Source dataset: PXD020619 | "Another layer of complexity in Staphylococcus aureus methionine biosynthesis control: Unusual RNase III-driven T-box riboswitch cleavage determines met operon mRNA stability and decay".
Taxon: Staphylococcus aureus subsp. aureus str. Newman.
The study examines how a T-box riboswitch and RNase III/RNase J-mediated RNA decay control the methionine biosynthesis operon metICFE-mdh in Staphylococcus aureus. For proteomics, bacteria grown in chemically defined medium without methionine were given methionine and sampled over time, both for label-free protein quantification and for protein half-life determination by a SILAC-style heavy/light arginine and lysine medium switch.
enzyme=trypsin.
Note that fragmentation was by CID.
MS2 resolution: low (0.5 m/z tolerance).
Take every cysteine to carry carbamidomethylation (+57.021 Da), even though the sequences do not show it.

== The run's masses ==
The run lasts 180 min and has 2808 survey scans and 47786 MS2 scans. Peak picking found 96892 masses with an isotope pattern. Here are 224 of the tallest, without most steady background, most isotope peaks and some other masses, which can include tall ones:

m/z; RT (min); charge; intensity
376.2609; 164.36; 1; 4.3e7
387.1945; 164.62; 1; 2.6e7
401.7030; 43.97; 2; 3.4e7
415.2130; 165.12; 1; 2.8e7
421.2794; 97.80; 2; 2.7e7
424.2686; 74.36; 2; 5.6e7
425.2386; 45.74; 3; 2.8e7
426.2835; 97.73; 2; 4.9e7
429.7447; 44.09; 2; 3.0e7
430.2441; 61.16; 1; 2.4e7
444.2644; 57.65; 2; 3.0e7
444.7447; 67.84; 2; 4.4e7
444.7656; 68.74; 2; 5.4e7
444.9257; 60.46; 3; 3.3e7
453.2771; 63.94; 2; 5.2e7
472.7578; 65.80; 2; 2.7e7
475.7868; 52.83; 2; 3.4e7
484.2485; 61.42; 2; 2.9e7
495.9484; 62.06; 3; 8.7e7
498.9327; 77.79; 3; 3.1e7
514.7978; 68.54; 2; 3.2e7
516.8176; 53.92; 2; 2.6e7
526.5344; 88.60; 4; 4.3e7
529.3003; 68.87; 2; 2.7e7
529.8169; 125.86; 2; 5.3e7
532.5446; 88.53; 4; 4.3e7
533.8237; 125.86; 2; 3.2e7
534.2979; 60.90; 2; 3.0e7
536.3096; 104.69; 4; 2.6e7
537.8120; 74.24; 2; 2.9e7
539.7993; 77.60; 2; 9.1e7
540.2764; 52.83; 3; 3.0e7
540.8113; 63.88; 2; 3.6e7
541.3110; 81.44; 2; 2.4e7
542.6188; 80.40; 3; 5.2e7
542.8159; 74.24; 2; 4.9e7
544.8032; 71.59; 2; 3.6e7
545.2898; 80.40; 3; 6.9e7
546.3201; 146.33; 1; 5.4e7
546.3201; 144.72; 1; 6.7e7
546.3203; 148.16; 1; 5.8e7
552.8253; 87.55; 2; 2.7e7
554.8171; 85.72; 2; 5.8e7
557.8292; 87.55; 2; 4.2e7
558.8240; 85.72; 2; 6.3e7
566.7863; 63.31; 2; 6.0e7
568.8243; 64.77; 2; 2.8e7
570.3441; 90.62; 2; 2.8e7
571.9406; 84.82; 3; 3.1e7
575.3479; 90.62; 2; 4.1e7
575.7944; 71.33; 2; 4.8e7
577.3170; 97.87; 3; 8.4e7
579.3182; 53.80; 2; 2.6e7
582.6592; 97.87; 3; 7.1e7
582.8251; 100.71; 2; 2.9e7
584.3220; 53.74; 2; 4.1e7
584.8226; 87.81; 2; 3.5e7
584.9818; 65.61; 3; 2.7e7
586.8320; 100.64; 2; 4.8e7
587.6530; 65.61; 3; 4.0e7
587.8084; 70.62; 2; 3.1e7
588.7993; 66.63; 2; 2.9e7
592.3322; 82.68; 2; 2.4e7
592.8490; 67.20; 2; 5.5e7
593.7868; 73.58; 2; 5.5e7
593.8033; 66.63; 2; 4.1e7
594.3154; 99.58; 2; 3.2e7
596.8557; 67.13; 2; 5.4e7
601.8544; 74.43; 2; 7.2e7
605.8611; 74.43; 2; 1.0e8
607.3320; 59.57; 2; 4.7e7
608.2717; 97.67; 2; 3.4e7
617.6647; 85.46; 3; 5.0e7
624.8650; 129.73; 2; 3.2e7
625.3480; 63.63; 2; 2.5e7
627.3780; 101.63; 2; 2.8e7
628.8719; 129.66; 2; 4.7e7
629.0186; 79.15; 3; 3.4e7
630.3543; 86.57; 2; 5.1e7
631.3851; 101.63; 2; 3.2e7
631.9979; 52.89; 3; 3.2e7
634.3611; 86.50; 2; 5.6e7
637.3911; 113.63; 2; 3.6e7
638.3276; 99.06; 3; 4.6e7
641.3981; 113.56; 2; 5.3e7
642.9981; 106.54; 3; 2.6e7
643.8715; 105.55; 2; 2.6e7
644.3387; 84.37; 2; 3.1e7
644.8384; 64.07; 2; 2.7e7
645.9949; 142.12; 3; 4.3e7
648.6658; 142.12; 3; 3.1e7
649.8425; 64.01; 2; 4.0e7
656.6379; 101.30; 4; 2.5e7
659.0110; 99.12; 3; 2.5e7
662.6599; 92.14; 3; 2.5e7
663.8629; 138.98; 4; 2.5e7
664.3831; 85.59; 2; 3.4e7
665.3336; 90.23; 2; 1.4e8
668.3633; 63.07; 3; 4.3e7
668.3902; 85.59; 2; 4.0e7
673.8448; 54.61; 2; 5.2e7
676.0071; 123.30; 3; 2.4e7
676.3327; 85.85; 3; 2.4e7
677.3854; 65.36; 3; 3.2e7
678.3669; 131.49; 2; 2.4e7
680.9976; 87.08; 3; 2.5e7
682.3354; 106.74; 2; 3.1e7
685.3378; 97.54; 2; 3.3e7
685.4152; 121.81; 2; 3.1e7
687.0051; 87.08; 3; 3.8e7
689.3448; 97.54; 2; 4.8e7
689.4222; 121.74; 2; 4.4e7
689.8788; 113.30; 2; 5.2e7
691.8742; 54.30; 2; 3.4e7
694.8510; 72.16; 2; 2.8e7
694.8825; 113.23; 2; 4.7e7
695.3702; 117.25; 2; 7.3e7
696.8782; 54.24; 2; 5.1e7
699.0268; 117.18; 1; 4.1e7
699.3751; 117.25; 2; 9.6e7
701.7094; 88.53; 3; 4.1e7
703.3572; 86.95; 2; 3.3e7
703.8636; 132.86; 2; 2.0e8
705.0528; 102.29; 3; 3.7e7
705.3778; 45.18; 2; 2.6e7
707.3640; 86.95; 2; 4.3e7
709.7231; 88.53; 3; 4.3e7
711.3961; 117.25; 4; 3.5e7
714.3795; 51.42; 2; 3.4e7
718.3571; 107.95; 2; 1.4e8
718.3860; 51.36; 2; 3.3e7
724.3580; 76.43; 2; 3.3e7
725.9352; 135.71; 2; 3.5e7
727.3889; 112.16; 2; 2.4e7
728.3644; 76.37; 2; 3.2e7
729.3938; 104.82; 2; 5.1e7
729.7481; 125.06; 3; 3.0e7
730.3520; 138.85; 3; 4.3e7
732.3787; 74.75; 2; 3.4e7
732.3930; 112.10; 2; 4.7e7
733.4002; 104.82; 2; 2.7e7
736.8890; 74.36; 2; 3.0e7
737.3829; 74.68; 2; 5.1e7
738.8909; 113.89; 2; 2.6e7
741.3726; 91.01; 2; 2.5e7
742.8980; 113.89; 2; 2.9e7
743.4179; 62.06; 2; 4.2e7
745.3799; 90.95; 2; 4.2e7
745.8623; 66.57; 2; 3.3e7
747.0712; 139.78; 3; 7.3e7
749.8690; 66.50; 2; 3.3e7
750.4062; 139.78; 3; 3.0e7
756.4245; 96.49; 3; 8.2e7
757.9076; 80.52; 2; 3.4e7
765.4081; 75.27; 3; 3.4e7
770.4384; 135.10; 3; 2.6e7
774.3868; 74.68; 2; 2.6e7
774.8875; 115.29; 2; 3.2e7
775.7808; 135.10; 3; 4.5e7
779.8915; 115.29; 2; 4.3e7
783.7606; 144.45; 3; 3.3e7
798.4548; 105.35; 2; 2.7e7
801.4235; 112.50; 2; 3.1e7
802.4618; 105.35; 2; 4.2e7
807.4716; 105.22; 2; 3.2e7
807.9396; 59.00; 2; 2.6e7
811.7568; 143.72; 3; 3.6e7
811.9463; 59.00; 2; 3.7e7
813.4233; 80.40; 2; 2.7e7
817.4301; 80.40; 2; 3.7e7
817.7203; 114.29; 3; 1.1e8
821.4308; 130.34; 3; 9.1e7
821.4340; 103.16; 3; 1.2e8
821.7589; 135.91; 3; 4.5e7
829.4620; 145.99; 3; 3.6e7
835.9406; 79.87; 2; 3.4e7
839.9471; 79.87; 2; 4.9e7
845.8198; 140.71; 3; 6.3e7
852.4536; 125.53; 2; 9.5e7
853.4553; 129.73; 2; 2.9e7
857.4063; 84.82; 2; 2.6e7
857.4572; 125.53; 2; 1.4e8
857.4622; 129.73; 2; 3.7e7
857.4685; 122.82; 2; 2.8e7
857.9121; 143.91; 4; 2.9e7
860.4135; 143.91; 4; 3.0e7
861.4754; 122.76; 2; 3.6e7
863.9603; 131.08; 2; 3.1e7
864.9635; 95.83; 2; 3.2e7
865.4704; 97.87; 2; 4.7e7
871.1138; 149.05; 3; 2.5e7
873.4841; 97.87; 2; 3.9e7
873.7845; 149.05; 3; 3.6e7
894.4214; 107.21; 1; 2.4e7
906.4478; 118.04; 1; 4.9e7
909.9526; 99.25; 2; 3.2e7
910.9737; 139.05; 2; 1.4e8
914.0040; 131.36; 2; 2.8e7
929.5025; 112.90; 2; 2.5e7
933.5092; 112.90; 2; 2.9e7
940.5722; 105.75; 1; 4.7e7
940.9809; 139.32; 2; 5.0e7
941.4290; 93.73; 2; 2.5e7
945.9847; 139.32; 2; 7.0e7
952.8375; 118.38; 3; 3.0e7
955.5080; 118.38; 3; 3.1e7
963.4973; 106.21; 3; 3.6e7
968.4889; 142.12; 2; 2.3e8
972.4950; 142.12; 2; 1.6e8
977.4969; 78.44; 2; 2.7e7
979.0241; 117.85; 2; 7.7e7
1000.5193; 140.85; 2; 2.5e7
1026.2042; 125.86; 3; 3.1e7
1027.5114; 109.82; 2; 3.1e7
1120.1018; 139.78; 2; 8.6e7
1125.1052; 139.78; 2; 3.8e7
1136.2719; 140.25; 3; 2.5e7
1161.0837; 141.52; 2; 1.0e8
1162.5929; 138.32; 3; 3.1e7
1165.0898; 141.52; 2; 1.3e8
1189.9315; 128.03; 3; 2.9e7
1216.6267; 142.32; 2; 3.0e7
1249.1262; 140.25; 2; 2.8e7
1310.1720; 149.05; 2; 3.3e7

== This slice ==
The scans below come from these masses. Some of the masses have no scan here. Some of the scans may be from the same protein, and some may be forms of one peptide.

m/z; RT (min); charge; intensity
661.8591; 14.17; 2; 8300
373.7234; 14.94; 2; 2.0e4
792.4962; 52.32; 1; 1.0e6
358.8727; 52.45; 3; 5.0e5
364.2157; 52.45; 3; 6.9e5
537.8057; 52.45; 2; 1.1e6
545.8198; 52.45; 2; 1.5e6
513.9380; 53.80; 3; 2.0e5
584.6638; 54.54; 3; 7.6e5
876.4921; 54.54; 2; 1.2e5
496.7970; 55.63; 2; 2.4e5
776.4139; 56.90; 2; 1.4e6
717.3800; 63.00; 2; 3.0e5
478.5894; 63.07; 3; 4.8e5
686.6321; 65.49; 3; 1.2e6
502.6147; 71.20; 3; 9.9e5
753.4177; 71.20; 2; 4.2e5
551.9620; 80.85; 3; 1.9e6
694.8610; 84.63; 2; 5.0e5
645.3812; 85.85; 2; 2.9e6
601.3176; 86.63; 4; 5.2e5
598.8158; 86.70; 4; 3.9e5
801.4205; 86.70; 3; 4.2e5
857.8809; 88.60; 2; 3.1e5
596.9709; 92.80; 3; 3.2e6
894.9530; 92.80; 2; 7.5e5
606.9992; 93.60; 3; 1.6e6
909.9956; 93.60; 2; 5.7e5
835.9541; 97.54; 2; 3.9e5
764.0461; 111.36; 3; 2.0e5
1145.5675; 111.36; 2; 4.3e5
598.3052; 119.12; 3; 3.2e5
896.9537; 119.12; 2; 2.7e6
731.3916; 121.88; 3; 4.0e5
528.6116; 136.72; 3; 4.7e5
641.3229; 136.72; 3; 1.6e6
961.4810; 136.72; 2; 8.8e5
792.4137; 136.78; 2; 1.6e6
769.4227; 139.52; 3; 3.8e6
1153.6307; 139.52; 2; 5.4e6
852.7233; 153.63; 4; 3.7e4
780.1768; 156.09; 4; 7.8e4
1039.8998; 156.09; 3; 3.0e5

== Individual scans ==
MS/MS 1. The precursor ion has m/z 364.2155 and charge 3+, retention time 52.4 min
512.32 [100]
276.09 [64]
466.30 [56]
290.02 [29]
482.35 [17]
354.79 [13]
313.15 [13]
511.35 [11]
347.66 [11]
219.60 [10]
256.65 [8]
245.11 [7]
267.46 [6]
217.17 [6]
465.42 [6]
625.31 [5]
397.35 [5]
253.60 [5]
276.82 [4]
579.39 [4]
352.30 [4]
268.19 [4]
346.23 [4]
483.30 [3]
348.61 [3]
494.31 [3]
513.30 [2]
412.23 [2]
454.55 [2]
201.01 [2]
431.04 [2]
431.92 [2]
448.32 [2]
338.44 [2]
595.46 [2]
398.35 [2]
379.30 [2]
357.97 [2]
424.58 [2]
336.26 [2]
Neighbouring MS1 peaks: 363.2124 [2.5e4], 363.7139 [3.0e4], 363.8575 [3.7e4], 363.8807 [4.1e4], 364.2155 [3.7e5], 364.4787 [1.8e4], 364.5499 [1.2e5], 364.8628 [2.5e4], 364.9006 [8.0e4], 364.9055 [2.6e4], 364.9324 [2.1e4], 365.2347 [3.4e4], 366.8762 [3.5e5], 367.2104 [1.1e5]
Putative IDs:
1. SK(+8)EIIDELK(+8), 99%
Peak identities: y4^2+ 256.65 | y2 268.19 | b5^2+ 290.02 | y5^2+ 313.15 | b6^2+ 347.66 | y3 397.35 | y3 iso1 398.35 | b7^2+ 412.23 | b4-18 448.32 | b4 466.30 | y4 512.32 | y4 iso1 513.30 | b5 579.39 | y5 625.31

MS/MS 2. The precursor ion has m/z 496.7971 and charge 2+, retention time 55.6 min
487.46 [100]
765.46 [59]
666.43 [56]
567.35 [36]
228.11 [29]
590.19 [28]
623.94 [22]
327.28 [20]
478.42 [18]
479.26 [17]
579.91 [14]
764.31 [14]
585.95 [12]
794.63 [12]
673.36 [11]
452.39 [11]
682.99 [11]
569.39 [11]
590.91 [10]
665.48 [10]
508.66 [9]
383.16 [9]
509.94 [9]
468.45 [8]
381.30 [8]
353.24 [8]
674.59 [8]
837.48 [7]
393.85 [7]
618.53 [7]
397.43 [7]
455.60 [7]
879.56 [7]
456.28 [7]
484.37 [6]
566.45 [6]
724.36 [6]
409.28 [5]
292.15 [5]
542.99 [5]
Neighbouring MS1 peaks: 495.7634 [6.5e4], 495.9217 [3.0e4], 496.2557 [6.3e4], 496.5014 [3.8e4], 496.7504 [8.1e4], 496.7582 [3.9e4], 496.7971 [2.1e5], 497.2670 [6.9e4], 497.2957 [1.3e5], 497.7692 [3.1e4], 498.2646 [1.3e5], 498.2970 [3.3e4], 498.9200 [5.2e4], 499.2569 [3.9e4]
Putative IDs:
1. INVVDVPTK(+8), 99%
Peak identities: b2 228.11 | b3 327.28 | y3 353.24 | b4-17 409.28 | y4 452.39 | p-18^2+ 487.46 | y5 567.35 | y6 666.43 | y7 765.46 | y8 879.56

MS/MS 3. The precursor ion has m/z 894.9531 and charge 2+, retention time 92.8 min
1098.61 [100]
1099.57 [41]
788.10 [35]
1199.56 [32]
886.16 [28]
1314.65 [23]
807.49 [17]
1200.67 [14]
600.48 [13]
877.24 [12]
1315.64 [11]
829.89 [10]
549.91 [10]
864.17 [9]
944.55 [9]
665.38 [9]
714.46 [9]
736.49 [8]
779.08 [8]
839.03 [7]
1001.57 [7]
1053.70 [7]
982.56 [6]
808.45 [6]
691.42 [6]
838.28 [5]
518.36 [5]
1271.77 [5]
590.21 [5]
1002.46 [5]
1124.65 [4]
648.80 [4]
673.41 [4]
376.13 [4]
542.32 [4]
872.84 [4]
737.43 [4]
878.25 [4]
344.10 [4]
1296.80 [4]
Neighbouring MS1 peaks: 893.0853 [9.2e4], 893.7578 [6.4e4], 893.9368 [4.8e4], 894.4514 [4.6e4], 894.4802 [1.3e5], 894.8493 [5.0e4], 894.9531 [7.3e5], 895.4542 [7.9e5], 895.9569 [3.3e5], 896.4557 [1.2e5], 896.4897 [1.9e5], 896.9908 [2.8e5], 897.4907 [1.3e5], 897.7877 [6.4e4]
Putative IDs:
1. ITFLDTPGHAAFTTMR(+10), 99%
Peak identities: y4 518.36 | y10^2+ 549.91 | y11^2+ 600.48 | y5 665.38 | b6-18 673.41 | b6 691.42 | y13^2+ 714.46 | y6 736.49 | y6 iso1 737.43 | y14-18^2+ 779.08 | y14^2+ 788.10 | y7 807.49 | y7 iso1 808.45 | p-18^2+ 886.16 | y8 944.55 | b9 982.56 | y9 1001.57 | y9 iso1 1002.46 | b10 1053.70 | y10 1098.61 | y10 iso1 1099.57 | b11 1124.65 | y11 1199.56 | y11 iso1 1200.67 | b12 1271.77 | y12-18 1296.80 | y12 1314.65 | y12 iso1 1315.64

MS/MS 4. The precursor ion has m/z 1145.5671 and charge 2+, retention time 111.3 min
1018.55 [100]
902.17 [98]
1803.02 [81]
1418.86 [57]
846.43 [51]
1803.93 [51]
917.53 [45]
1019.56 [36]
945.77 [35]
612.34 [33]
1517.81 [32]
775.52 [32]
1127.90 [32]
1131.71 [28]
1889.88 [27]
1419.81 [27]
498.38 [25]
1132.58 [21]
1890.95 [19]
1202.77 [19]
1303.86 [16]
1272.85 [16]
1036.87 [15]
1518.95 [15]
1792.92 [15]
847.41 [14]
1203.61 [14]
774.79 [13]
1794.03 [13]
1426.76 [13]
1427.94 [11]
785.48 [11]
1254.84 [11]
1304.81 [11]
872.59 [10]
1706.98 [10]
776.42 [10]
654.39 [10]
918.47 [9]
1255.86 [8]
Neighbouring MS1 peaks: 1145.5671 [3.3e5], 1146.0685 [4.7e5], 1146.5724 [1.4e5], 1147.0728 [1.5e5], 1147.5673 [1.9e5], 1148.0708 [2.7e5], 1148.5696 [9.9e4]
Putative IDs:
1. VTSISPGMVDTAITAAYNPTDR(+10), 99%
Peak identities: y4 498.38 | y5 612.34 | y6 775.52 | y6 iso1 776.42 | y7 846.43 | y7 iso1 847.41 | b9 872.59 | y17^2+ 902.17 | y8 917.53 | y8 iso1 918.47 | y18^2+ 945.77 | y9 1018.55 | y9 iso1 1019.56 | y20-18^2+ 1036.87 | y10 1131.71 | y10 iso1 1132.58 | y11 1202.77 | y11 iso1 1203.61 | b13-18 1254.84 | b13-18 iso1 1255.86 | b13 1272.85 | y12 1303.86 | y12 iso1 1304.81 | y13 1418.86 | y13 iso1 1419.81 | b15-18 1426.76 | b15-18 iso1 1427.94 | y14 1517.81 | y14 iso1 1518.95 | b18 1792.92 | b18 iso1 1794.03 | y17 1803.02 | y17 iso1 1803.93 | y18 or b19 1889.88

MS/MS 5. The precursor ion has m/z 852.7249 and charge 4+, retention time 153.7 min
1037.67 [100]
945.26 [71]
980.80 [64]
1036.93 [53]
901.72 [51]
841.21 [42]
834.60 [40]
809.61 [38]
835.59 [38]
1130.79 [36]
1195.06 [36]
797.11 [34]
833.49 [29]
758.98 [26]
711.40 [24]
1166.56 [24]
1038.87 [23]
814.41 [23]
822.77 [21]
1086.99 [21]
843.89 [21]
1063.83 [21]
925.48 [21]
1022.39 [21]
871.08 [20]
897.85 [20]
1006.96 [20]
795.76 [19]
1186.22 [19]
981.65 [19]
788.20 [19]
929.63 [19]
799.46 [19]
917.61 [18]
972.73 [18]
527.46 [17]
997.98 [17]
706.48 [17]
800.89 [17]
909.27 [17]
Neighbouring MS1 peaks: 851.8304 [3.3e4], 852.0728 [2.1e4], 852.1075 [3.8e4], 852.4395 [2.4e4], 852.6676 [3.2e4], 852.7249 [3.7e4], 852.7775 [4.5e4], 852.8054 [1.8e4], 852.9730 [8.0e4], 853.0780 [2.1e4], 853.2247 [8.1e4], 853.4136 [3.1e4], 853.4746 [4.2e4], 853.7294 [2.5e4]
Putative IDs:
1. LGKVEIAPEVLSVIASIATSEVEGITGHFAELK, 90%
Peak identities: b5 527.46 | b7 711.40 | y14^2+ 758.98 | y15^2+ 809.61 | y17^2+ 901.72 | y18^2+ 945.26 | y19^2+ 980.80 | y20^2+ 1036.93 | y21^2+ 1086.99

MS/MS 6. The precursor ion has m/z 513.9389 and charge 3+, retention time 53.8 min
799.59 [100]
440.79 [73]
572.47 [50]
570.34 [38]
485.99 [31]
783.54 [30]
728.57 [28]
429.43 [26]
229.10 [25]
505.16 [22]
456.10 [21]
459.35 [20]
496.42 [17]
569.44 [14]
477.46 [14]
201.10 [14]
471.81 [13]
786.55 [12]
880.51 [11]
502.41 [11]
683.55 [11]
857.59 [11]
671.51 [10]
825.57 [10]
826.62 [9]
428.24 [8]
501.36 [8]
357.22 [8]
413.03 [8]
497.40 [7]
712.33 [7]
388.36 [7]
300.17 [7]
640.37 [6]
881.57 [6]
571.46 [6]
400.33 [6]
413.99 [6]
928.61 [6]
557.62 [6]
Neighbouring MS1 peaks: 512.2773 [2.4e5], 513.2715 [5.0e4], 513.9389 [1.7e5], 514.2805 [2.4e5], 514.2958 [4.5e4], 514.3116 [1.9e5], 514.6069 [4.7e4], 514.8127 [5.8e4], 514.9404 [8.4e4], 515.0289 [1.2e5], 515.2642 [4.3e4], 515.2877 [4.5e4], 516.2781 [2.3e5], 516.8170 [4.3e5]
Putative IDs:
1. HHIIIDQIGDENK(+8), 55%
2. LTNTDIVALEGEHK, 15%
More than one peptide fits the precursor and some of the fragments.
Peak identities under the best match: b3 388.36 | b7^2+ 429.43 | b8^2+ 485.99 | y4-17 496.42 | y4-17 iso1 497.40 | b4 501.36 | y5 570.34 | y5 iso1 571.46 | y6 683.55 | b7 857.59

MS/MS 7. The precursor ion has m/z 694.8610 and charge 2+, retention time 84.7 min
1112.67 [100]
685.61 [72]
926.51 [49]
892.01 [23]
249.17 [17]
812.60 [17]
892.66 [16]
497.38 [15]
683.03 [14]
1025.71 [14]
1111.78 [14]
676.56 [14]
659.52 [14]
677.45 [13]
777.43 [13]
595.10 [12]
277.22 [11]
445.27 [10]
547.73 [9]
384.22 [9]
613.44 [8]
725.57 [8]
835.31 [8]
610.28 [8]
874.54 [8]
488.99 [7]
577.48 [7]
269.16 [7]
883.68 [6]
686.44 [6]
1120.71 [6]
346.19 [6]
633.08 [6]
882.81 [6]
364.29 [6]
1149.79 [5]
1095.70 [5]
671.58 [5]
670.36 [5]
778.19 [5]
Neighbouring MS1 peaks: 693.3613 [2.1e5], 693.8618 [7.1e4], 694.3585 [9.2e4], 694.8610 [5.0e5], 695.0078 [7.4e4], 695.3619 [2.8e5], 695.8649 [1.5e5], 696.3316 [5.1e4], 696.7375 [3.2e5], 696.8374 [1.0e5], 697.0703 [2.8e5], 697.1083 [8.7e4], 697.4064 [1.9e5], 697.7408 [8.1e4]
Putative IDs:
1. YLSVNSDILDNK(+8), 99%
Peak identities: a2 249.17 | y2 269.16 | b2 277.22 | b3-18 346.19 | b3 364.29 | y3 384.22 | b4-18 445.27 | y4 497.38 | b5 577.48 | y5 610.28 | y11^2+ 613.44 | p-18^2+ 685.61 | y6 725.57 | y7 812.60 | b8-18 874.54 | b8 892.66 | y8 926.51 | y9 1025.71 | y10-17 1095.70 | y10 1112.67 | b10 1120.71

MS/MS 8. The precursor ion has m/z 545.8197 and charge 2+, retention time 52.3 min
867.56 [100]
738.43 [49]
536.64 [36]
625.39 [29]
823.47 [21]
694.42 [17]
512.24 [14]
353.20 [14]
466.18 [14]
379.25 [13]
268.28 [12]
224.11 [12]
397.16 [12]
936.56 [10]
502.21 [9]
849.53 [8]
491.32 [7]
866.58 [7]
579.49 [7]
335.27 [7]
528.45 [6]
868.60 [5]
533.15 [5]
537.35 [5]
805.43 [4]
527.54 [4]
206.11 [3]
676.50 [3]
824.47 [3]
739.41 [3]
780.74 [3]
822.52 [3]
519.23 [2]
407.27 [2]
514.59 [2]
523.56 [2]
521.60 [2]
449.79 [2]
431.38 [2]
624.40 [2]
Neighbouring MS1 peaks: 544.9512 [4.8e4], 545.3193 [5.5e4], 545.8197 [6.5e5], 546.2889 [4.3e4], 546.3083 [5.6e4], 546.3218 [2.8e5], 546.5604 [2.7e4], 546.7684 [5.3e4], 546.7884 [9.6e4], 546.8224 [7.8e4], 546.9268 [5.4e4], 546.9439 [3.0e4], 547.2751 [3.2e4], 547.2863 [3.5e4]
Same neutral mass as scan 1, at another charge and at about the same time. Shared peaks include scan 1's b4, b5, y2, y3, y4 and y5.
Putative IDs:
1. SK(+8)EIIDELK(+8), 99%
Peak identities: b2-18 206.11 | b2 224.11 | y2 268.28 | b3-18 335.27 | b3 353.20 | y3-18 379.25 | y3 397.16 | b4 466.18 | y8^2+ 502.21 | y4 512.24 | p-18^2+ 536.64 | b5 579.49 | y5 625.39 | b6-18 676.50 | b6 694.42 | y6 738.43 | y6 iso1 739.41 | b7-18 805.43 | b7 823.47 | b7 iso1 824.47 | y7-18 849.53 | y7 867.56 | y7 iso1 868.60 | b8 936.56

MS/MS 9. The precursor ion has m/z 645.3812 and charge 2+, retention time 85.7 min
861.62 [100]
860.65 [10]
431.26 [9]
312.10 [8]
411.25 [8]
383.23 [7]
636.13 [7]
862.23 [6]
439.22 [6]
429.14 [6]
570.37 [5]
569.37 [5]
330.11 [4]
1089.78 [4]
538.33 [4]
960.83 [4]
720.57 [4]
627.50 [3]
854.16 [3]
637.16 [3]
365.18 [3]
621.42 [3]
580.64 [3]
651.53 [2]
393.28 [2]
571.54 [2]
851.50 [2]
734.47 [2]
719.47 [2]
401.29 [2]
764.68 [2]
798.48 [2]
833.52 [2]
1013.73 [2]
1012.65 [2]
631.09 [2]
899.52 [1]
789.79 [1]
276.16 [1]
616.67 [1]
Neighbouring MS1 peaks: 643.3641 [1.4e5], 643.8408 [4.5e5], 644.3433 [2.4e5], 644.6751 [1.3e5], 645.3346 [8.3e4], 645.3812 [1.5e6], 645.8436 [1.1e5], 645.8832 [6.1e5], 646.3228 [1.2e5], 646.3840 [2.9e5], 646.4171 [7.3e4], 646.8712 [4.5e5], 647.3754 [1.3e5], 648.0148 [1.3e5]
Putative IDs:
1. EAEVPIIVAVNK(+8), 99%
Peak identities: b3-18 312.10 | b3 330.11 | a4 401.29 | b4-18 411.25 | b4 429.14 | y8^2+ 431.26 | y4 439.22 | y5 538.33 | b6-18 621.42 | y6 651.53 | b7-18 734.47 | b8-18 833.52 | b8 851.50 | y8 861.62 | y9 960.83 | y10 1089.78

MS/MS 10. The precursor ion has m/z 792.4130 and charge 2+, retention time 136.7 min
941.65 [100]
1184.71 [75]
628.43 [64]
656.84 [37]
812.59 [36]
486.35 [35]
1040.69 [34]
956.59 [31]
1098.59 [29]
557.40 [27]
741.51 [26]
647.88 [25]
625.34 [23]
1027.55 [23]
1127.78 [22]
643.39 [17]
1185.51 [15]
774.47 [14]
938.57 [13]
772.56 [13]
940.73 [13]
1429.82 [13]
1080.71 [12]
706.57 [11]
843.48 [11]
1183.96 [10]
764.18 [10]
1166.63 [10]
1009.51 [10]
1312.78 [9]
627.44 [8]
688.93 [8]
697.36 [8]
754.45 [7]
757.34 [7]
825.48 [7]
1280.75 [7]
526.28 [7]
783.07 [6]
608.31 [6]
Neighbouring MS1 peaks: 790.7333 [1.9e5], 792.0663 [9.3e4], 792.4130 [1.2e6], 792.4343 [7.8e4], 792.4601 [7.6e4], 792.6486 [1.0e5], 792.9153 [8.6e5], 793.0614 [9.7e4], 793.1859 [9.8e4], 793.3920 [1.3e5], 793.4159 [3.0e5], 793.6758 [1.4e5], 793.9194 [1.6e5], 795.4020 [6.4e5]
Putative IDs:
1. GDVQGSVEALAASLMK(+8), 99%
Peak identities: y4 486.35 | b6-18 526.28 | y5 557.40 | b7-18 625.34 | y6 628.43 | b7 643.39 | y13-18^2+ 647.88 | y13^2+ 656.84 | y14-18^2+ 697.36 | y14^2+ 706.57 | y7 741.51 | b8-18 754.45 | y15^2+ 764.18 | b8 772.56 | y8 812.59 | b9-18 825.48 | b9 843.48 | b10-18 938.57 | y9 941.65 | b10 956.59 | b11-18 1009.51 | b11 1027.55 | y10 1040.69 | b12-18 1080.71 | b12 1098.59 | y11 1127.78 | y12-18 1166.63 | y12 1184.71 | y12 iso1 1185.51 | b14-18 1280.75 | y13 1312.78 | b15 1429.82

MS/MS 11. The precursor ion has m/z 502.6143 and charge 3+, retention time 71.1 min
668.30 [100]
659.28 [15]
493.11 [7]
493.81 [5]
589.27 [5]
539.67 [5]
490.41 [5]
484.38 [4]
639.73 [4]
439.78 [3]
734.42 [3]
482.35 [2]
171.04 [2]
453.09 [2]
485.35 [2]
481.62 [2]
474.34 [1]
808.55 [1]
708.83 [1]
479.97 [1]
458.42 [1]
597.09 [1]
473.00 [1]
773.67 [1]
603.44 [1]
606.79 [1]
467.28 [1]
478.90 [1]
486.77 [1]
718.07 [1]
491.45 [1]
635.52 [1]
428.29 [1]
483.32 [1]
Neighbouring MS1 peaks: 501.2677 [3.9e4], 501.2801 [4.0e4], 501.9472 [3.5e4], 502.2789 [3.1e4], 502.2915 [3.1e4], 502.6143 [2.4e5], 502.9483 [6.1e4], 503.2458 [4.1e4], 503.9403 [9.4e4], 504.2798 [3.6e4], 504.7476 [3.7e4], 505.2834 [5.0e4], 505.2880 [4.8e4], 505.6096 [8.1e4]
Putative IDs:
1. AVGTVIEAELDK(+8)SR(+10), 90%
Peak identities: b2 171.04 | y9^2+ 539.67 | y10^2+ 589.27 | y11^2+ 639.73 | y12-18^2+ 659.28 | y12^2+ 668.30

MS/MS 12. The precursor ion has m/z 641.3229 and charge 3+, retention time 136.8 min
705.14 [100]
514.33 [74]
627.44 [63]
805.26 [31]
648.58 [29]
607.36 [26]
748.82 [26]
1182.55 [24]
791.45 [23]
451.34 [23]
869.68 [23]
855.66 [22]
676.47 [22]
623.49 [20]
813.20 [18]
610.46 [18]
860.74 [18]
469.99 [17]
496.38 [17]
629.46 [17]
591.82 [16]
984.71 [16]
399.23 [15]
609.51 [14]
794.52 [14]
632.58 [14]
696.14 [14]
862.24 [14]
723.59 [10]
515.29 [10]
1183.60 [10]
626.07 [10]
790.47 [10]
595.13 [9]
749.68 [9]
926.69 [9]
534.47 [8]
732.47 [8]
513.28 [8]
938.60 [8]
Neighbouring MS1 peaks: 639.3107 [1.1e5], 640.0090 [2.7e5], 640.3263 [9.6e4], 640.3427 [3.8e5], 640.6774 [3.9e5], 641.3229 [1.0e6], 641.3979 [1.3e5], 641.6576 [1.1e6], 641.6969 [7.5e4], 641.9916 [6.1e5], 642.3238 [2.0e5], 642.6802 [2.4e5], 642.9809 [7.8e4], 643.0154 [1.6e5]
Putative IDs:
1. HAELPQDFEDLLDTIR(+10), 99%
Peak identities: y3 399.23 | b4 451.34 | b8^2+ 469.99 | y4-18 496.38 | y4 514.33 | y4 iso1 515.29 | b9^2+ 534.47 | b10^2+ 591.82 | y5-17 610.46 | y5 627.44 | b11^2+ 648.58 | b6 676.47 | b12-18^2+ 696.14 | b12^2+ 705.14 | b7 791.45 | b14^2+ 813.20 | y7 855.66 | b15^2+ 869.68 | b8 938.60 | y8 984.71 | b10 1182.55 | b10 iso1 1183.60

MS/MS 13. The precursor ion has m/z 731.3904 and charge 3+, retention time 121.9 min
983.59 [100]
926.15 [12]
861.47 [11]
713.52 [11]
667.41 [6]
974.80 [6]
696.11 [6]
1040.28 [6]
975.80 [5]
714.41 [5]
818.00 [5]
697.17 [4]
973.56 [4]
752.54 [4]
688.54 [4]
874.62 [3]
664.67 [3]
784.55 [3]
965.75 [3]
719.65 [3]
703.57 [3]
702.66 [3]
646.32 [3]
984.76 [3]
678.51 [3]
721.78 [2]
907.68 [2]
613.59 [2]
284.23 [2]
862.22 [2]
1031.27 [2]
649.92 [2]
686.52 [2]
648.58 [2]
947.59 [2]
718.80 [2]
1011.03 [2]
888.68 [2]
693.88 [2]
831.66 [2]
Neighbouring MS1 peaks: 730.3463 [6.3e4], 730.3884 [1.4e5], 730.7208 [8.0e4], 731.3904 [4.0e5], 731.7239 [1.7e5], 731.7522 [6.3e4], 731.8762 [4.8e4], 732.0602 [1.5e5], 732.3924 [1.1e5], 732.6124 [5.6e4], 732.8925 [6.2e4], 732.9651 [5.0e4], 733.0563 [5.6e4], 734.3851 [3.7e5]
Putative IDs:
1. LIDESMLEDLK(+8)LTEQQIR(+10), 99%
Peak identities: y12^2+ 752.54 | y13^2+ 818.00 | y14^2+ 861.47 | y15^2+ 926.15 | y16^2+ 983.59 | y17^2+ 1040.28

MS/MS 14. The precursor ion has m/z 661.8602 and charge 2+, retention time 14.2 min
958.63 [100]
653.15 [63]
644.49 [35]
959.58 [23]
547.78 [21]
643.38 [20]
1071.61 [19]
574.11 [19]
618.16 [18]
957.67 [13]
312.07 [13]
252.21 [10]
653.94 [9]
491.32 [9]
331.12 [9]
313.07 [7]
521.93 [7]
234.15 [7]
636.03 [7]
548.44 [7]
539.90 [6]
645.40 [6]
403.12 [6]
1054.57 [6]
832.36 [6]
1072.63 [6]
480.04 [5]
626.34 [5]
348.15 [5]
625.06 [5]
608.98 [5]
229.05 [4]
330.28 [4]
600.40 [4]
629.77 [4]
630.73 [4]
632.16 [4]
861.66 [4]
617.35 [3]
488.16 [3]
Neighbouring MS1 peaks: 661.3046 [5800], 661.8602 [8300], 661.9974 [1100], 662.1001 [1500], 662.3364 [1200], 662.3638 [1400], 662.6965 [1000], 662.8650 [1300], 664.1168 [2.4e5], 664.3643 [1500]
Putative IDs:
1. NNK(+8)PQNQPAAPK(+8), 75%
Peak identities: b2 229.05 | y2-18 234.15 | y2 252.21 | b3-17 348.15 | y5 491.32 | y10^2+ 547.78 | p-18^2+ 653.15 | b7 832.36 | y9 958.63 | y9 iso1 959.58 | b10-17 1054.57 | b10 1071.61 | b10 iso1 1072.63

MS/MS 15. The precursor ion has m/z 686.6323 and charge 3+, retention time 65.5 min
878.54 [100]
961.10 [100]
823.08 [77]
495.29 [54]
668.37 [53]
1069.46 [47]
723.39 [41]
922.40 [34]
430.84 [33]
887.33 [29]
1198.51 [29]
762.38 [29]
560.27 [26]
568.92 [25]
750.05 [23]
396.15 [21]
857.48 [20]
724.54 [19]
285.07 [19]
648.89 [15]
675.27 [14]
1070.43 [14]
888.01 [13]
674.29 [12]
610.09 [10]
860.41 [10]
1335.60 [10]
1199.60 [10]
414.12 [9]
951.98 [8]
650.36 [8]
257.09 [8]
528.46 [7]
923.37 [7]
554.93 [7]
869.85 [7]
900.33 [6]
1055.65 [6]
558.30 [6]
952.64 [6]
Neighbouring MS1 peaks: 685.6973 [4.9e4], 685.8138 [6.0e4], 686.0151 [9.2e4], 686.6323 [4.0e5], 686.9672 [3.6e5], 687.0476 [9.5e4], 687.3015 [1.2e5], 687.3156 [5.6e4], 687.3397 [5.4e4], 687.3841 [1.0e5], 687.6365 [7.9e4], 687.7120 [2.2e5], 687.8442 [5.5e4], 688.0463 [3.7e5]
Putative IDs:
1. HFEPVIHEFCSDCQSR(+10), 99%
Peak identities: a2 257.09 | b2 285.07 | b3-18 396.15 | b3 414.12 | b7^2+ 430.84 | b8^2+ 495.29 | y4 560.27 | b9^2+ 568.92 | b10^2+ 648.89 | y10^2+ 668.37 | y5 675.27 | b6 723.39 | b6 iso1 724.54 | b12^2+ 750.05 | y6 762.38 | y13^2+ 823.08 | b7 860.41 | y14-18^2+ 878.54 | y14^2+ 887.33 | y7 922.40 | y7 iso1 923.37 | y15-18^2+ 951.98 | y15-17^2+ 952.64 | y15^2+ 961.10 | y8 1069.46 | y8 iso1 1070.43 | y9 1198.51 | y9 iso1 1199.60 | y10 1335.60

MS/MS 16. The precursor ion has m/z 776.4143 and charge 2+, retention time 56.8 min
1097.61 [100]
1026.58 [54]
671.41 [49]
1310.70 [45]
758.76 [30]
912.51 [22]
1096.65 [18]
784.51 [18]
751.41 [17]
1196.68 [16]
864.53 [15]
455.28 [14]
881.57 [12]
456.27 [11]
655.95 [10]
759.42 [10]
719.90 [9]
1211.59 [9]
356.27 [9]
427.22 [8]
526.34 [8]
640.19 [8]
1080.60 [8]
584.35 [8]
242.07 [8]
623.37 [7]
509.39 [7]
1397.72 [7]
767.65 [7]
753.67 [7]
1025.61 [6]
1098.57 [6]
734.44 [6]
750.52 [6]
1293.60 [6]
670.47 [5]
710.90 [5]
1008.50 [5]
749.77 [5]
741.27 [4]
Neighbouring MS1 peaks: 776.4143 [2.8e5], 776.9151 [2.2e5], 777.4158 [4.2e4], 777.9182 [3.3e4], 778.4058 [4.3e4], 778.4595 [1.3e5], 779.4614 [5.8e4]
Putative IDs:
1. LQNVANQLSQDSVK(+8), 99%
Peak identities: b2 242.07 | b3 356.27 | a4 427.22 | b4 455.28 | y4 456.27 | b5-17 509.39 | b5 526.34 | y5 584.35 | b6-17 623.37 | b6 640.19 | y12^2+ 655.95 | y6 671.41 | y13-18^2+ 710.90 | y13^2+ 719.90 | b7-18 750.52 | b7-17 751.41 | p-18^2+ 767.65 | y7 784.51 | b8-17 864.53 | b8 881.57 | y8 912.51 | y9-18 1008.50 | y9 1026.58 | y10-17 1080.60 | b10 1096.65 | y10 1097.61 | y10 iso1 1098.57 | y11 1196.68 | b11 1211.59 | y12-17 1293.60 | y12 1310.70 | b13 1397.72

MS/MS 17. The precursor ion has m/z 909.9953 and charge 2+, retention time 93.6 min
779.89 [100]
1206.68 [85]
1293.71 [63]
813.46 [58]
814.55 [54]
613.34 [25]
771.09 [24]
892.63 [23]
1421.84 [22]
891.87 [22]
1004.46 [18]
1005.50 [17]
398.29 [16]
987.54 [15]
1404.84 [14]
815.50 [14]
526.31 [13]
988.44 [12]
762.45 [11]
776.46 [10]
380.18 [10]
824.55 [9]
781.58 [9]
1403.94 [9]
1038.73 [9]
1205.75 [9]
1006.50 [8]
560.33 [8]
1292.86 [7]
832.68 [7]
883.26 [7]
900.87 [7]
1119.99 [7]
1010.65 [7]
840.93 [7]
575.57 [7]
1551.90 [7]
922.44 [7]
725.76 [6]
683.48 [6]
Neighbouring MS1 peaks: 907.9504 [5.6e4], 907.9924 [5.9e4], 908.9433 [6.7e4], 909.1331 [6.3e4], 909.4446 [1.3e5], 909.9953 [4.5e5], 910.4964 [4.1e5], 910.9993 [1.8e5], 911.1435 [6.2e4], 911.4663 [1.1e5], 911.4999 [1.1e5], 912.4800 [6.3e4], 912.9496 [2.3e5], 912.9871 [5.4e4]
Putative IDs:
1. FIHQSPVNDELSALIK(+8), 99%
Peak identities: b3-18 380.18 | b3 398.29 | b4 526.31 | b5 613.34 | y14-18^2+ 771.09 | b14^2+ 776.46 | y14^2+ 779.89 | y7 781.58 | y9 1010.65 | b9 1038.73 | y11 1206.68 | y12 1293.71 | y13-17 1404.84 | y13 1421.84 | b14 1551.90

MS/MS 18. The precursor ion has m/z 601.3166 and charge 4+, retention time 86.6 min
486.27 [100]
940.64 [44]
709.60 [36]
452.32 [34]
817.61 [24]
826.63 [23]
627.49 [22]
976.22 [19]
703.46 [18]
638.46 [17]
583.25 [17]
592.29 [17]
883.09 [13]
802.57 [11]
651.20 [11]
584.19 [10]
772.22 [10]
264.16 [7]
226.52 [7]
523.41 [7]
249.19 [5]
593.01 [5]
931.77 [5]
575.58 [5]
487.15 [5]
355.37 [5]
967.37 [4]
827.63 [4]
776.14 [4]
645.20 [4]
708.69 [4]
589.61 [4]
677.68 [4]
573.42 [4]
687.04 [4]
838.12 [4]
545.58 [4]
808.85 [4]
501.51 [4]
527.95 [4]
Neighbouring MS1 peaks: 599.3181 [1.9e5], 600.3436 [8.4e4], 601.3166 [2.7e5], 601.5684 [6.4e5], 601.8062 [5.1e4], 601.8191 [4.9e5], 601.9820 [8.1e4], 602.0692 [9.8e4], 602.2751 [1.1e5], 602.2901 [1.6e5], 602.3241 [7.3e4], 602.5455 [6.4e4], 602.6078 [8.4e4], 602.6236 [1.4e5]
Putative IDs:
1. YIALVHGNIPHDYGTIDAPIGR(+10), 90%
Peak identities: a2 249.19 | y3 355.37 | y4 452.32 | y5 523.41 | b17^3+ 627.49 | y6 638.46 | b18^3+ 651.20 | y20^3+ 709.60 | b14^2+ 776.14 | b15-18^2+ 817.61 | b15^2+ 826.63 | b16^2+ 883.09 | b17^2+ 940.64 | b18^2+ 976.22

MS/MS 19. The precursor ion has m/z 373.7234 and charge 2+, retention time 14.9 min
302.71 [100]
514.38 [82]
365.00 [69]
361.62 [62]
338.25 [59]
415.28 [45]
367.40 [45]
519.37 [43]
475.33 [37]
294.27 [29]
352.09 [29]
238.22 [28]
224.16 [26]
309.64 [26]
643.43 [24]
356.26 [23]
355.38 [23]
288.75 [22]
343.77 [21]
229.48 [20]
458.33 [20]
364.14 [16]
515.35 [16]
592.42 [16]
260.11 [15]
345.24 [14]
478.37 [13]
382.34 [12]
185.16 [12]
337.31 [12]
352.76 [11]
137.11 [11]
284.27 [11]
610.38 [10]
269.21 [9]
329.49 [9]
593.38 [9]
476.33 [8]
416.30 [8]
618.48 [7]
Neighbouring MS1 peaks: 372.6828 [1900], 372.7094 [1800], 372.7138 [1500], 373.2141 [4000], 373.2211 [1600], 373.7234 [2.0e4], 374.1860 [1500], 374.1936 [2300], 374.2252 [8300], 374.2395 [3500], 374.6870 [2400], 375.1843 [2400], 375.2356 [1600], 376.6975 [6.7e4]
Putative IDs:
1. AGVHLNK(+8), 99%
Peak identities: y1-18 137.11 | y2 269.21 | y6^2+ 338.25 | p-18^2+ 365.00 | y3 382.34 | b5 478.37 | y4 519.37 | b6 592.42 | y5 618.48

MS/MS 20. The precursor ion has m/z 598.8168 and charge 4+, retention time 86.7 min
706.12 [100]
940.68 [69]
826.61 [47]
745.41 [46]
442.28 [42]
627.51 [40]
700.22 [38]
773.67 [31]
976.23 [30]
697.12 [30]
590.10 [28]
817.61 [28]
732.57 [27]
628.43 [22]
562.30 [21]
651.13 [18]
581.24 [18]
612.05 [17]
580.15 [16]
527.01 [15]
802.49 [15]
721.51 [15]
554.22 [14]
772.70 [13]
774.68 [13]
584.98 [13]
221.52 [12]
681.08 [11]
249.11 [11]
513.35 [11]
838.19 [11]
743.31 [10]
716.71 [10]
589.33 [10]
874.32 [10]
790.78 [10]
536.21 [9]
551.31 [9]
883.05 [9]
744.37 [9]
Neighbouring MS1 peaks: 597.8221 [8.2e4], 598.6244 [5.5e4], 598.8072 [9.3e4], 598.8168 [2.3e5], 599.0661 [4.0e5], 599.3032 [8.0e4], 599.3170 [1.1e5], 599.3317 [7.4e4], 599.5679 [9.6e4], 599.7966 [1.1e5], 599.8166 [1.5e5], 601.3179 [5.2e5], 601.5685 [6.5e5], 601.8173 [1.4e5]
Against scan 18, this peptide measures about 10.00 Da lighter. The peaks in common include that scan's b15^2+, b16^2+, b17^2+, b17^3+, b18^2+ and b18^3+. Shifted by that mass: that scan's y4 to 442.28, y5 to 513.35.
Putative IDs:
1. YIALVHGNIPHDYGTIDAPIGR, 90%
Peak identities: a2 249.11 | y4 442.28 | y5 513.35 | y11^2+ or b16^3+ 589.33 | b17^3+ 627.51 | b18^3+ 651.13 | y20^3+ or y13^2+ 706.12 | b15-18^2+ 817.61 | b15^2+ 826.61 | b16^2+ 883.05 | b17^2+ 940.68 | b18^2+ 976.23

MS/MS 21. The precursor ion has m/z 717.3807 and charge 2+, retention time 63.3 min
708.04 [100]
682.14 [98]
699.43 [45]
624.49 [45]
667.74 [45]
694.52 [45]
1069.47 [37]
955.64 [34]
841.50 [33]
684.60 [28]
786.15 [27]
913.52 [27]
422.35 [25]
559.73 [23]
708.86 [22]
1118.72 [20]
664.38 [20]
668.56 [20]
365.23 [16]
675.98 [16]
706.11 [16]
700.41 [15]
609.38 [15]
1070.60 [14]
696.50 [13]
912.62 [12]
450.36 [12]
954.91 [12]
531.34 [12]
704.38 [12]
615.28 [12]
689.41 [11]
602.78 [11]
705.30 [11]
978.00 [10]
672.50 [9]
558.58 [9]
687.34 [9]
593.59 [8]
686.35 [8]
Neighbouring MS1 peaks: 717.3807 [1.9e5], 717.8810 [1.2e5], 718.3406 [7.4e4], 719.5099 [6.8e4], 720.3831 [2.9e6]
Putative IDs:
1. VSEYNFYR(+10)PLK(+8), 99%
Peak identities: y3 365.23 | y4 531.34 | y9^2+ 624.49 | y10^2+ 667.74 | y5 694.52 | p-18^2+ 708.04 | y6 841.50 | y7 955.64 | b8 1069.47 | b8 iso1 1070.60 | y8 1118.72

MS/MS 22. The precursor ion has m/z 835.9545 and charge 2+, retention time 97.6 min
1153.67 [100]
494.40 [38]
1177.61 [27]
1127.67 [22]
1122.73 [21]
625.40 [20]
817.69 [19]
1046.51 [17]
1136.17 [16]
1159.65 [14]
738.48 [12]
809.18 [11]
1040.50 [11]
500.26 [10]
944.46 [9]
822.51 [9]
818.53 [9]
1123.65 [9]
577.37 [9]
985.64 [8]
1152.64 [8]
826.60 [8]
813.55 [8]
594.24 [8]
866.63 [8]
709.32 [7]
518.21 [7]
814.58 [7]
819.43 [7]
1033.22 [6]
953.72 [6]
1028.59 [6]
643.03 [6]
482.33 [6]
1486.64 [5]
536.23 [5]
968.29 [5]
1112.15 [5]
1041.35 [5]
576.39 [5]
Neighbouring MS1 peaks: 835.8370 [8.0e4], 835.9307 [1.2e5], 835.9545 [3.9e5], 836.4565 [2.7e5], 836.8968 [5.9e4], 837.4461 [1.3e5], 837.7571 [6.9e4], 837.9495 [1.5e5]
Putative IDs:
1. TLESISSSQIMPVIR(+10), 99%
Peak identities: y4 494.40 | y5 625.40 | y6 738.48 | y7 866.63 | y8 953.72 | b10-18 1028.59 | y9 1040.50 | y9 iso1 1041.35 | b10 1046.51 | y10 1127.67 | b11-18 1159.65 | b11 1177.61

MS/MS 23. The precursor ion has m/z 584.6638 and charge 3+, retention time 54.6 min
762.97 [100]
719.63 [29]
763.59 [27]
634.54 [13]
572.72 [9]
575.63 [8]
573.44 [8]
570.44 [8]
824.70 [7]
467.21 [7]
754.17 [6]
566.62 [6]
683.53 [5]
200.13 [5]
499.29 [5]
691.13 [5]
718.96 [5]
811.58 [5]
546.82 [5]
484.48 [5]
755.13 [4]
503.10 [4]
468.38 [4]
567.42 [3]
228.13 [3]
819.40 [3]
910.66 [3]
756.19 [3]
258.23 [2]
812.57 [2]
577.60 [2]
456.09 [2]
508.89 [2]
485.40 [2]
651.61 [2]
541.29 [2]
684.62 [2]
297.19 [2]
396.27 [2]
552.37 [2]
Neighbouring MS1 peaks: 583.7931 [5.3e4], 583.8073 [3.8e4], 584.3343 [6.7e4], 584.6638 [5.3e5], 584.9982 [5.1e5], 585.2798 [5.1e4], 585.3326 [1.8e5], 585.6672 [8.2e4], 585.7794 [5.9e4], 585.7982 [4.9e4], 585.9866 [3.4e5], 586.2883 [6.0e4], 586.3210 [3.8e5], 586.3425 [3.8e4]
Putative IDs:
1. NLSGINGEIR(+10)PGIVHR(+10), 90%
Peak identities: a2 200.13 | b2 228.13 | b5-18 467.21 | y8^2+ 484.48 | b11-18^2+ or b11-17^2+ 572.72 | y11^2+ 634.54 | y12^2+ 691.13 | y13^2+ 719.63 | y14^2+ 762.97 | y15^2+ 819.40

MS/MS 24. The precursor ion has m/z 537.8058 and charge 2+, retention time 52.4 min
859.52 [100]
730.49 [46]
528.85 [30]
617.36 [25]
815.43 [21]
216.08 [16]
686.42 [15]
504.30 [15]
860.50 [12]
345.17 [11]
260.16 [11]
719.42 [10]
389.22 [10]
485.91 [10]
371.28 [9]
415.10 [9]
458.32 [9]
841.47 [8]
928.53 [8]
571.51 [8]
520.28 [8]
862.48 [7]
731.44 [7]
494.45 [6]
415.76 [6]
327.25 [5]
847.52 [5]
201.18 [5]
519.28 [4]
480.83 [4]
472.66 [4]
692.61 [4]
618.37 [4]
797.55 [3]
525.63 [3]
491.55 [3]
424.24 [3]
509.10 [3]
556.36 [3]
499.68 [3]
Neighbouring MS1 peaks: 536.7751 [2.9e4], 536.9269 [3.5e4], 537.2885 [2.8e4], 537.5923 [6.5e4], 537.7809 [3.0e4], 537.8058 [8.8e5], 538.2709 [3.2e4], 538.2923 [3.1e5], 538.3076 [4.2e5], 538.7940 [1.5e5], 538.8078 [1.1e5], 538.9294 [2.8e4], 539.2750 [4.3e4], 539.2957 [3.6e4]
Putative IDs:
1. SKEIIDELK, 99%
Peak identities: b2 216.08 | y2 260.16 | b3-18 327.25 | b3 345.17 | y3-18 371.28 | y3 389.22 | b4 458.32 | y8^2+ 494.45 | y4 504.30 | p-18^2+ 528.85 | b5 571.51 | y5 617.36 | y5 iso1 618.37 | b6 686.42 | y6 730.49 | y6 iso1 731.44 | b7-18 797.55 | b7 815.43 | y7-18 841.47 | y7 859.52 | y7 iso1 860.50 | b8 928.53

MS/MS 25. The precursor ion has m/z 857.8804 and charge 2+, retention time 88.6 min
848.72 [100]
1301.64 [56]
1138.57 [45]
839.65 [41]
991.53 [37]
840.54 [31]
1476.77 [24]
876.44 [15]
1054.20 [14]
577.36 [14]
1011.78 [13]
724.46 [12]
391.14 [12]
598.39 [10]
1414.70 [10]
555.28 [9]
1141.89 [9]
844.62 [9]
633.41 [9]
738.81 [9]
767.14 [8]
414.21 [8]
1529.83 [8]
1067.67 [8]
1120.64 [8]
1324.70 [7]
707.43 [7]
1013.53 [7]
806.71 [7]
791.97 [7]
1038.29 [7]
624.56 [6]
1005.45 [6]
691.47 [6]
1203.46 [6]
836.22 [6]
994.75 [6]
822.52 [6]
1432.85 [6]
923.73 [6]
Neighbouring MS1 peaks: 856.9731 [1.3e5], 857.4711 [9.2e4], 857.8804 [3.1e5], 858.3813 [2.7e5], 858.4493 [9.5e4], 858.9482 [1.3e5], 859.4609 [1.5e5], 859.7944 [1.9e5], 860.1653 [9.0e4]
Putative IDs:
1. NADIYFDNEELSER, 99%
Peak identities: y3 391.14 | b4 414.21 | b5 577.36 | y5 633.41 | b6-17 707.43 | b6 724.46 | y13-18^2+ 791.97 | b7-17 822.52 | p-18^2+ 848.72 | y7 876.44 | y8 991.53 | y9-18 1120.64 | y9 1138.57 | y10 1301.64 | b11 1324.70 | y11 1414.70 | y12 1529.83

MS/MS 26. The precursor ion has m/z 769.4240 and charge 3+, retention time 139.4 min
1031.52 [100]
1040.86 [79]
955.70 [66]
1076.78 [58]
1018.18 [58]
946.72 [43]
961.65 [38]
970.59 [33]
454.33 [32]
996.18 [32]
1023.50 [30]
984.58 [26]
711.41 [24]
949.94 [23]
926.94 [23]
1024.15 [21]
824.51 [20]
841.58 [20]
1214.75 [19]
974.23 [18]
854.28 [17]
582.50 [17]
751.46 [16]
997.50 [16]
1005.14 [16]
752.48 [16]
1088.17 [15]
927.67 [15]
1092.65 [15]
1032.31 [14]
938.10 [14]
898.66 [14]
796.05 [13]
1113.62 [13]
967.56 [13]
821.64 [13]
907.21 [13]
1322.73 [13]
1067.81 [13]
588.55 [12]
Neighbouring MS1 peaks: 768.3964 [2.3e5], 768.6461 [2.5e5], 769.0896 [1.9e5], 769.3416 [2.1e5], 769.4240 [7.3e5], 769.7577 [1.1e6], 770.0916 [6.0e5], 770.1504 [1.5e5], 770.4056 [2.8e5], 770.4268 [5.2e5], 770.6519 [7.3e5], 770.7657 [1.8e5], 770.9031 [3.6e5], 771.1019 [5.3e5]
Putative IDs:
1. ILAVGGNPVGTLTECLEQSIVK(+8), 99%
Peak identities: y4 or b5 454.33 | y5 582.50 | b13-18^2+ 588.55 | y6 711.41 | b9 821.64 | y7 824.51 | y15^2+ 841.58 | y16^2+ 898.66 | y17^2+ or b18^2+ 926.94 | y18^2+ 955.70 | b19-18^2+ 961.65 | y8-17 967.56 | b19^2+ 970.59 | y8 984.58 | y19-18^2+ 996.18 | y19^2+ 1005.14 | b20-18^2+ 1018.18 | y20-18^2+ 1031.52 | y20^2+ 1040.86 | b21-18^2+ 1067.81 | b21^2+ 1076.78 | y21-18^2+ 1088.17 | b12 1092.65 | y9 1113.62 | y10 1214.75 | b14 1322.73

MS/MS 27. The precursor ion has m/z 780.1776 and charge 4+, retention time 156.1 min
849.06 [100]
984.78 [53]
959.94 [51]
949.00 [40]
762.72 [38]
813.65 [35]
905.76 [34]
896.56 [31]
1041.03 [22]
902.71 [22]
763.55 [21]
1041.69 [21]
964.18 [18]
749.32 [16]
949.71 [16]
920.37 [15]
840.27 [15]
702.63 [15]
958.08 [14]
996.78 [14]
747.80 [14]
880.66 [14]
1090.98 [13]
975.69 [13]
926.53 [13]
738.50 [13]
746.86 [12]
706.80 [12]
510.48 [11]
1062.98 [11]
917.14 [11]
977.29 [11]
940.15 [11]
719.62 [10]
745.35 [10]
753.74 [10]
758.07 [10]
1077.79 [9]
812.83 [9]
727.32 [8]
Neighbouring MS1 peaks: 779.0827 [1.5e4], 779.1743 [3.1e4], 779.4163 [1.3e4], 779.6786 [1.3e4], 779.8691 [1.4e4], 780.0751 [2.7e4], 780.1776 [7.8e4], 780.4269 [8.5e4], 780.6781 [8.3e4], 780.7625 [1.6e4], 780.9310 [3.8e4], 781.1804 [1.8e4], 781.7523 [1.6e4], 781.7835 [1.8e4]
Putative IDs:
1. VEIAPEVLSVIASIATSEVEGITGHFAELK(+8), 90%
Peak identities: y13^2+ 719.62 | b7 738.50 | b15^2+ 746.86 | y15^2+ 813.65 | y16^2+ 849.06 | y26^3+ 902.71 | y17^2+ or b18^2+ 905.76 | y18^2+ 949.00 | y28^3+ 964.18 | y19^2+ 984.78 | y20^2+ 1041.03 | y21^2+ 1090.98

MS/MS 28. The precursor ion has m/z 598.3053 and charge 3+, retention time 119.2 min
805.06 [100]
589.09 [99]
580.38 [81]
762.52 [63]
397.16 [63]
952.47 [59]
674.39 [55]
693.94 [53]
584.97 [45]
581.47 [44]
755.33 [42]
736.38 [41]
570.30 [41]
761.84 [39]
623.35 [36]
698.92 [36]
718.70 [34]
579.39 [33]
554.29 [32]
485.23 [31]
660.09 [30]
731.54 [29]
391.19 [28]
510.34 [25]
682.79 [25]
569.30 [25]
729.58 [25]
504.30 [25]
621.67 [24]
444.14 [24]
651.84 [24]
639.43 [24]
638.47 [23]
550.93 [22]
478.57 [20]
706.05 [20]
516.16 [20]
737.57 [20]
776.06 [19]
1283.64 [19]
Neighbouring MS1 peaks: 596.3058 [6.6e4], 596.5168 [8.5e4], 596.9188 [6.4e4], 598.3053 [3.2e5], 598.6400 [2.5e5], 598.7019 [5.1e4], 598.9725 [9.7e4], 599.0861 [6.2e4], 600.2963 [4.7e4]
Putative IDs:
1. ALEDYGIDYDQIIVR(+10), 90%
Peak identities: y3 397.16 | y4 510.34 | y8^2+ 516.16 | b10-18^2+ 569.30 | y5 638.47 | y11^2+ 682.79 | b12^2+ 698.92 | y12-18^2+ 731.54 | b13^2+ 755.33 | b7 762.52 | y13^2+ or b14^2+ 805.06 | b11 1283.64

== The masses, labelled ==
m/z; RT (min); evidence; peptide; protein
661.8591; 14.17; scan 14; NNK(+8)PQNQPAAPK(+8) (uncertain); infB, if the peptide is right
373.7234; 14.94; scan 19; AGVHLNK(+8); Universal stress protein family protein (A0A0H3K8R0)
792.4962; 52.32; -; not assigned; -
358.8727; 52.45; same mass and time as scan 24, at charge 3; SKEIIDELK; infB
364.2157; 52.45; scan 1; SK(+8)EIIDELK(+8); infB
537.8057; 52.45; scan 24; SKEIIDELK; infB
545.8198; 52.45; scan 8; SK(+8)EIIDELK(+8); infB
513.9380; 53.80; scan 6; HHIIIDQIGDENK(+8) (uncertain); Uncharacterized protein (A0A0H3K7A0), if the peptide is right
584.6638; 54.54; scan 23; NLSGINGEIR(+10)PGIVHR(+10); Pseudouridine synthase (A0A0H3K874)
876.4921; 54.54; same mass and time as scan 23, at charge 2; NLSGINGEIR(+10)PGIVHR(+10); Pseudouridine synthase (A0A0H3K874)
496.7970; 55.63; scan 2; INVVDVPTK(+8); Uncharacterized protein (A0A0H3K690)
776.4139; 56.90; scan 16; LQNVANQLSQDSVK(+8); NAD-dependent epimerase/dehydratase (A0A0H3KAF8)
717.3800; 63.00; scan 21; VSEYNFYR(+10)PLK(+8); Secretory antigen SsaA homolog (A0A0H3KAL3)
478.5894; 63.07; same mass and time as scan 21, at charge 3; VSEYNFYR(+10)PLK(+8); Secretory antigen SsaA homolog (A0A0H3KAL3)
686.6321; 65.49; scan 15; HFEPVIHEFCSDCQSR(+10); hisS
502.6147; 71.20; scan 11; AVGTVIEAELDK(+8)SR(+10); infB
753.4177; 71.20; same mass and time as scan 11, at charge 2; AVGTVIEAELDK(+8)SR(+10); infB
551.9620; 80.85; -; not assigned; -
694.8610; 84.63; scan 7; YLSVNSDILDNK(+8); Uncharacterized protein (A0A0H3K690)
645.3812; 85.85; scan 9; EAEVPIIVAVNK(+8); infB
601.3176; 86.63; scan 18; YIALVHGNIPHDYGTIDAPIGR(+10); Pseudouridine synthase (A0A0H3K874)
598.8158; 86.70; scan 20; YIALVHGNIPHDYGTIDAPIGR; Pseudouridine synthase (A0A0H3K874)
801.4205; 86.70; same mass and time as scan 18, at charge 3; YIALVHGNIPHDYGTIDAPIGR(+10); Pseudouridine synthase (A0A0H3K874)
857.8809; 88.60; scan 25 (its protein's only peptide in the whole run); NADIYFDNEELSER; assimilatory sulfite reductase (NADPH) (A0A0H3KFA9) (rests on one peptide)
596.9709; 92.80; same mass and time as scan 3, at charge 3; ITFLDTPGHAAFTTMR(+10); infB
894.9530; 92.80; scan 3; ITFLDTPGHAAFTTMR(+10); infB
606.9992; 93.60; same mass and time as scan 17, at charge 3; FIHQSPVNDELSALIK(+8); Alkylhydroperoxidase AhpD family protein (A0A0H3KIR5)
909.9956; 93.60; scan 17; FIHQSPVNDELSALIK(+8); Alkylhydroperoxidase AhpD family protein (A0A0H3KIR5)
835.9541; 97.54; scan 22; TLESISSSQIMPVIR(+10); NWMN_1636
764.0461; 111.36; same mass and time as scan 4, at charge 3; VTSISPGMVDTAITAAYNPTDR(+10); NAD-dependent epimerase/dehydratase (A0A0H3KAF8)
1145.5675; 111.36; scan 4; VTSISPGMVDTAITAAYNPTDR(+10); NAD-dependent epimerase/dehydratase (A0A0H3KAF8)
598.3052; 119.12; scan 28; ALEDYGIDYDQIIVR(+10); Universal stress protein family protein (A0A0H3K8R0)
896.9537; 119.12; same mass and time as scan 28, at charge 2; ALEDYGIDYDQIIVR(+10); Universal stress protein family protein (A0A0H3K8R0)
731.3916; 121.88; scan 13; LIDESMLEDLK(+8)LTEQQIR(+10); NWMN_1636
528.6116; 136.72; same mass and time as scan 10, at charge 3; GDVQGSVEALAASLMK(+8); infB
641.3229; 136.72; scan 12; HAELPQDFEDLLDTIR(+10); Pseudouridine synthase (A0A0H3K874)
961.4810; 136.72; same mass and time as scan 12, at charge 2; HAELPQDFEDLLDTIR(+10); Pseudouridine synthase (A0A0H3K874)
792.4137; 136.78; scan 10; GDVQGSVEALAASLMK(+8); infB
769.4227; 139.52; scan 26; ILAVGGNPVGTLTECLEQSIVK(+8); Ferritin/DPS domain-containing protein (A0A0H3KI14)
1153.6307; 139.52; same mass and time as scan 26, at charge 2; ILAVGGNPVGTLTECLEQSIVK(+8); Ferritin/DPS domain-containing protein (A0A0H3KI14)
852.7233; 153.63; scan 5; LGKVEIAPEVLSVIASIATSEVEGITGHFAELK; Uncharacterized protein (A0A0H3KGP0)
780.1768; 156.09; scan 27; VEIAPEVLSVIASIATSEVEGITGHFAELK(+8); Uncharacterized protein (A0A0H3KGP0)
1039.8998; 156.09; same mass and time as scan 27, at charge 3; VEIAPEVLSVIASIATSEVEGITGHFAELK(+8); Uncharacterized protein (A0A0H3KGP0)

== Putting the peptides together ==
- Scans 1, 3, 8, 9, 10, 11 and 24: 5 peptides of Translation initiation factor IF-2 (infB, A6QGG8). These scans cover residues 17-25, 258-273, 306-317, 383-396 and 513-528 of its 705 residues. Scan 14 may belong here too.
- Scans 2 and 7: 2 peptides of Uncharacterized protein (NWMN_0369, A0A0H3K690). These scans cover residues 72-83 and 171-179 of its 208 residues.
- Scans 4 and 16: 2 peptides of NAD-dependent epimerase/dehydratase (NWMN_2375, A0A0H3KAF8). These scans cover residues 43-56 and 178-199 of its 231 residues.
- Scans 5 and 27: 2 peptides of Uncharacterized protein (NWMN_1430, A0A0H3KGP0). These scans cover residues 12-44 of its 120 residues.
- Scans 12, 18, 20 and 23: 3 peptides of Pseudouridine synthase (NWMN_1108, A0A0H3K874). These scans cover residues 122-137, 171-192 and 286-301 of its 305 residues.
- Scans 13 and 22: 2 peptides of UPF0354 protein NWMN_1636 (NWMN_1636, A6QHS6). These scans cover residues 78-92 and 129-146 of its 285 residues.
- Scans 19 and 28: 2 peptides of Universal stress protein family protein (NWMN_1600, A0A0H3K8R0). These scans cover residues 49-55 and 70-84 of its 137 residues.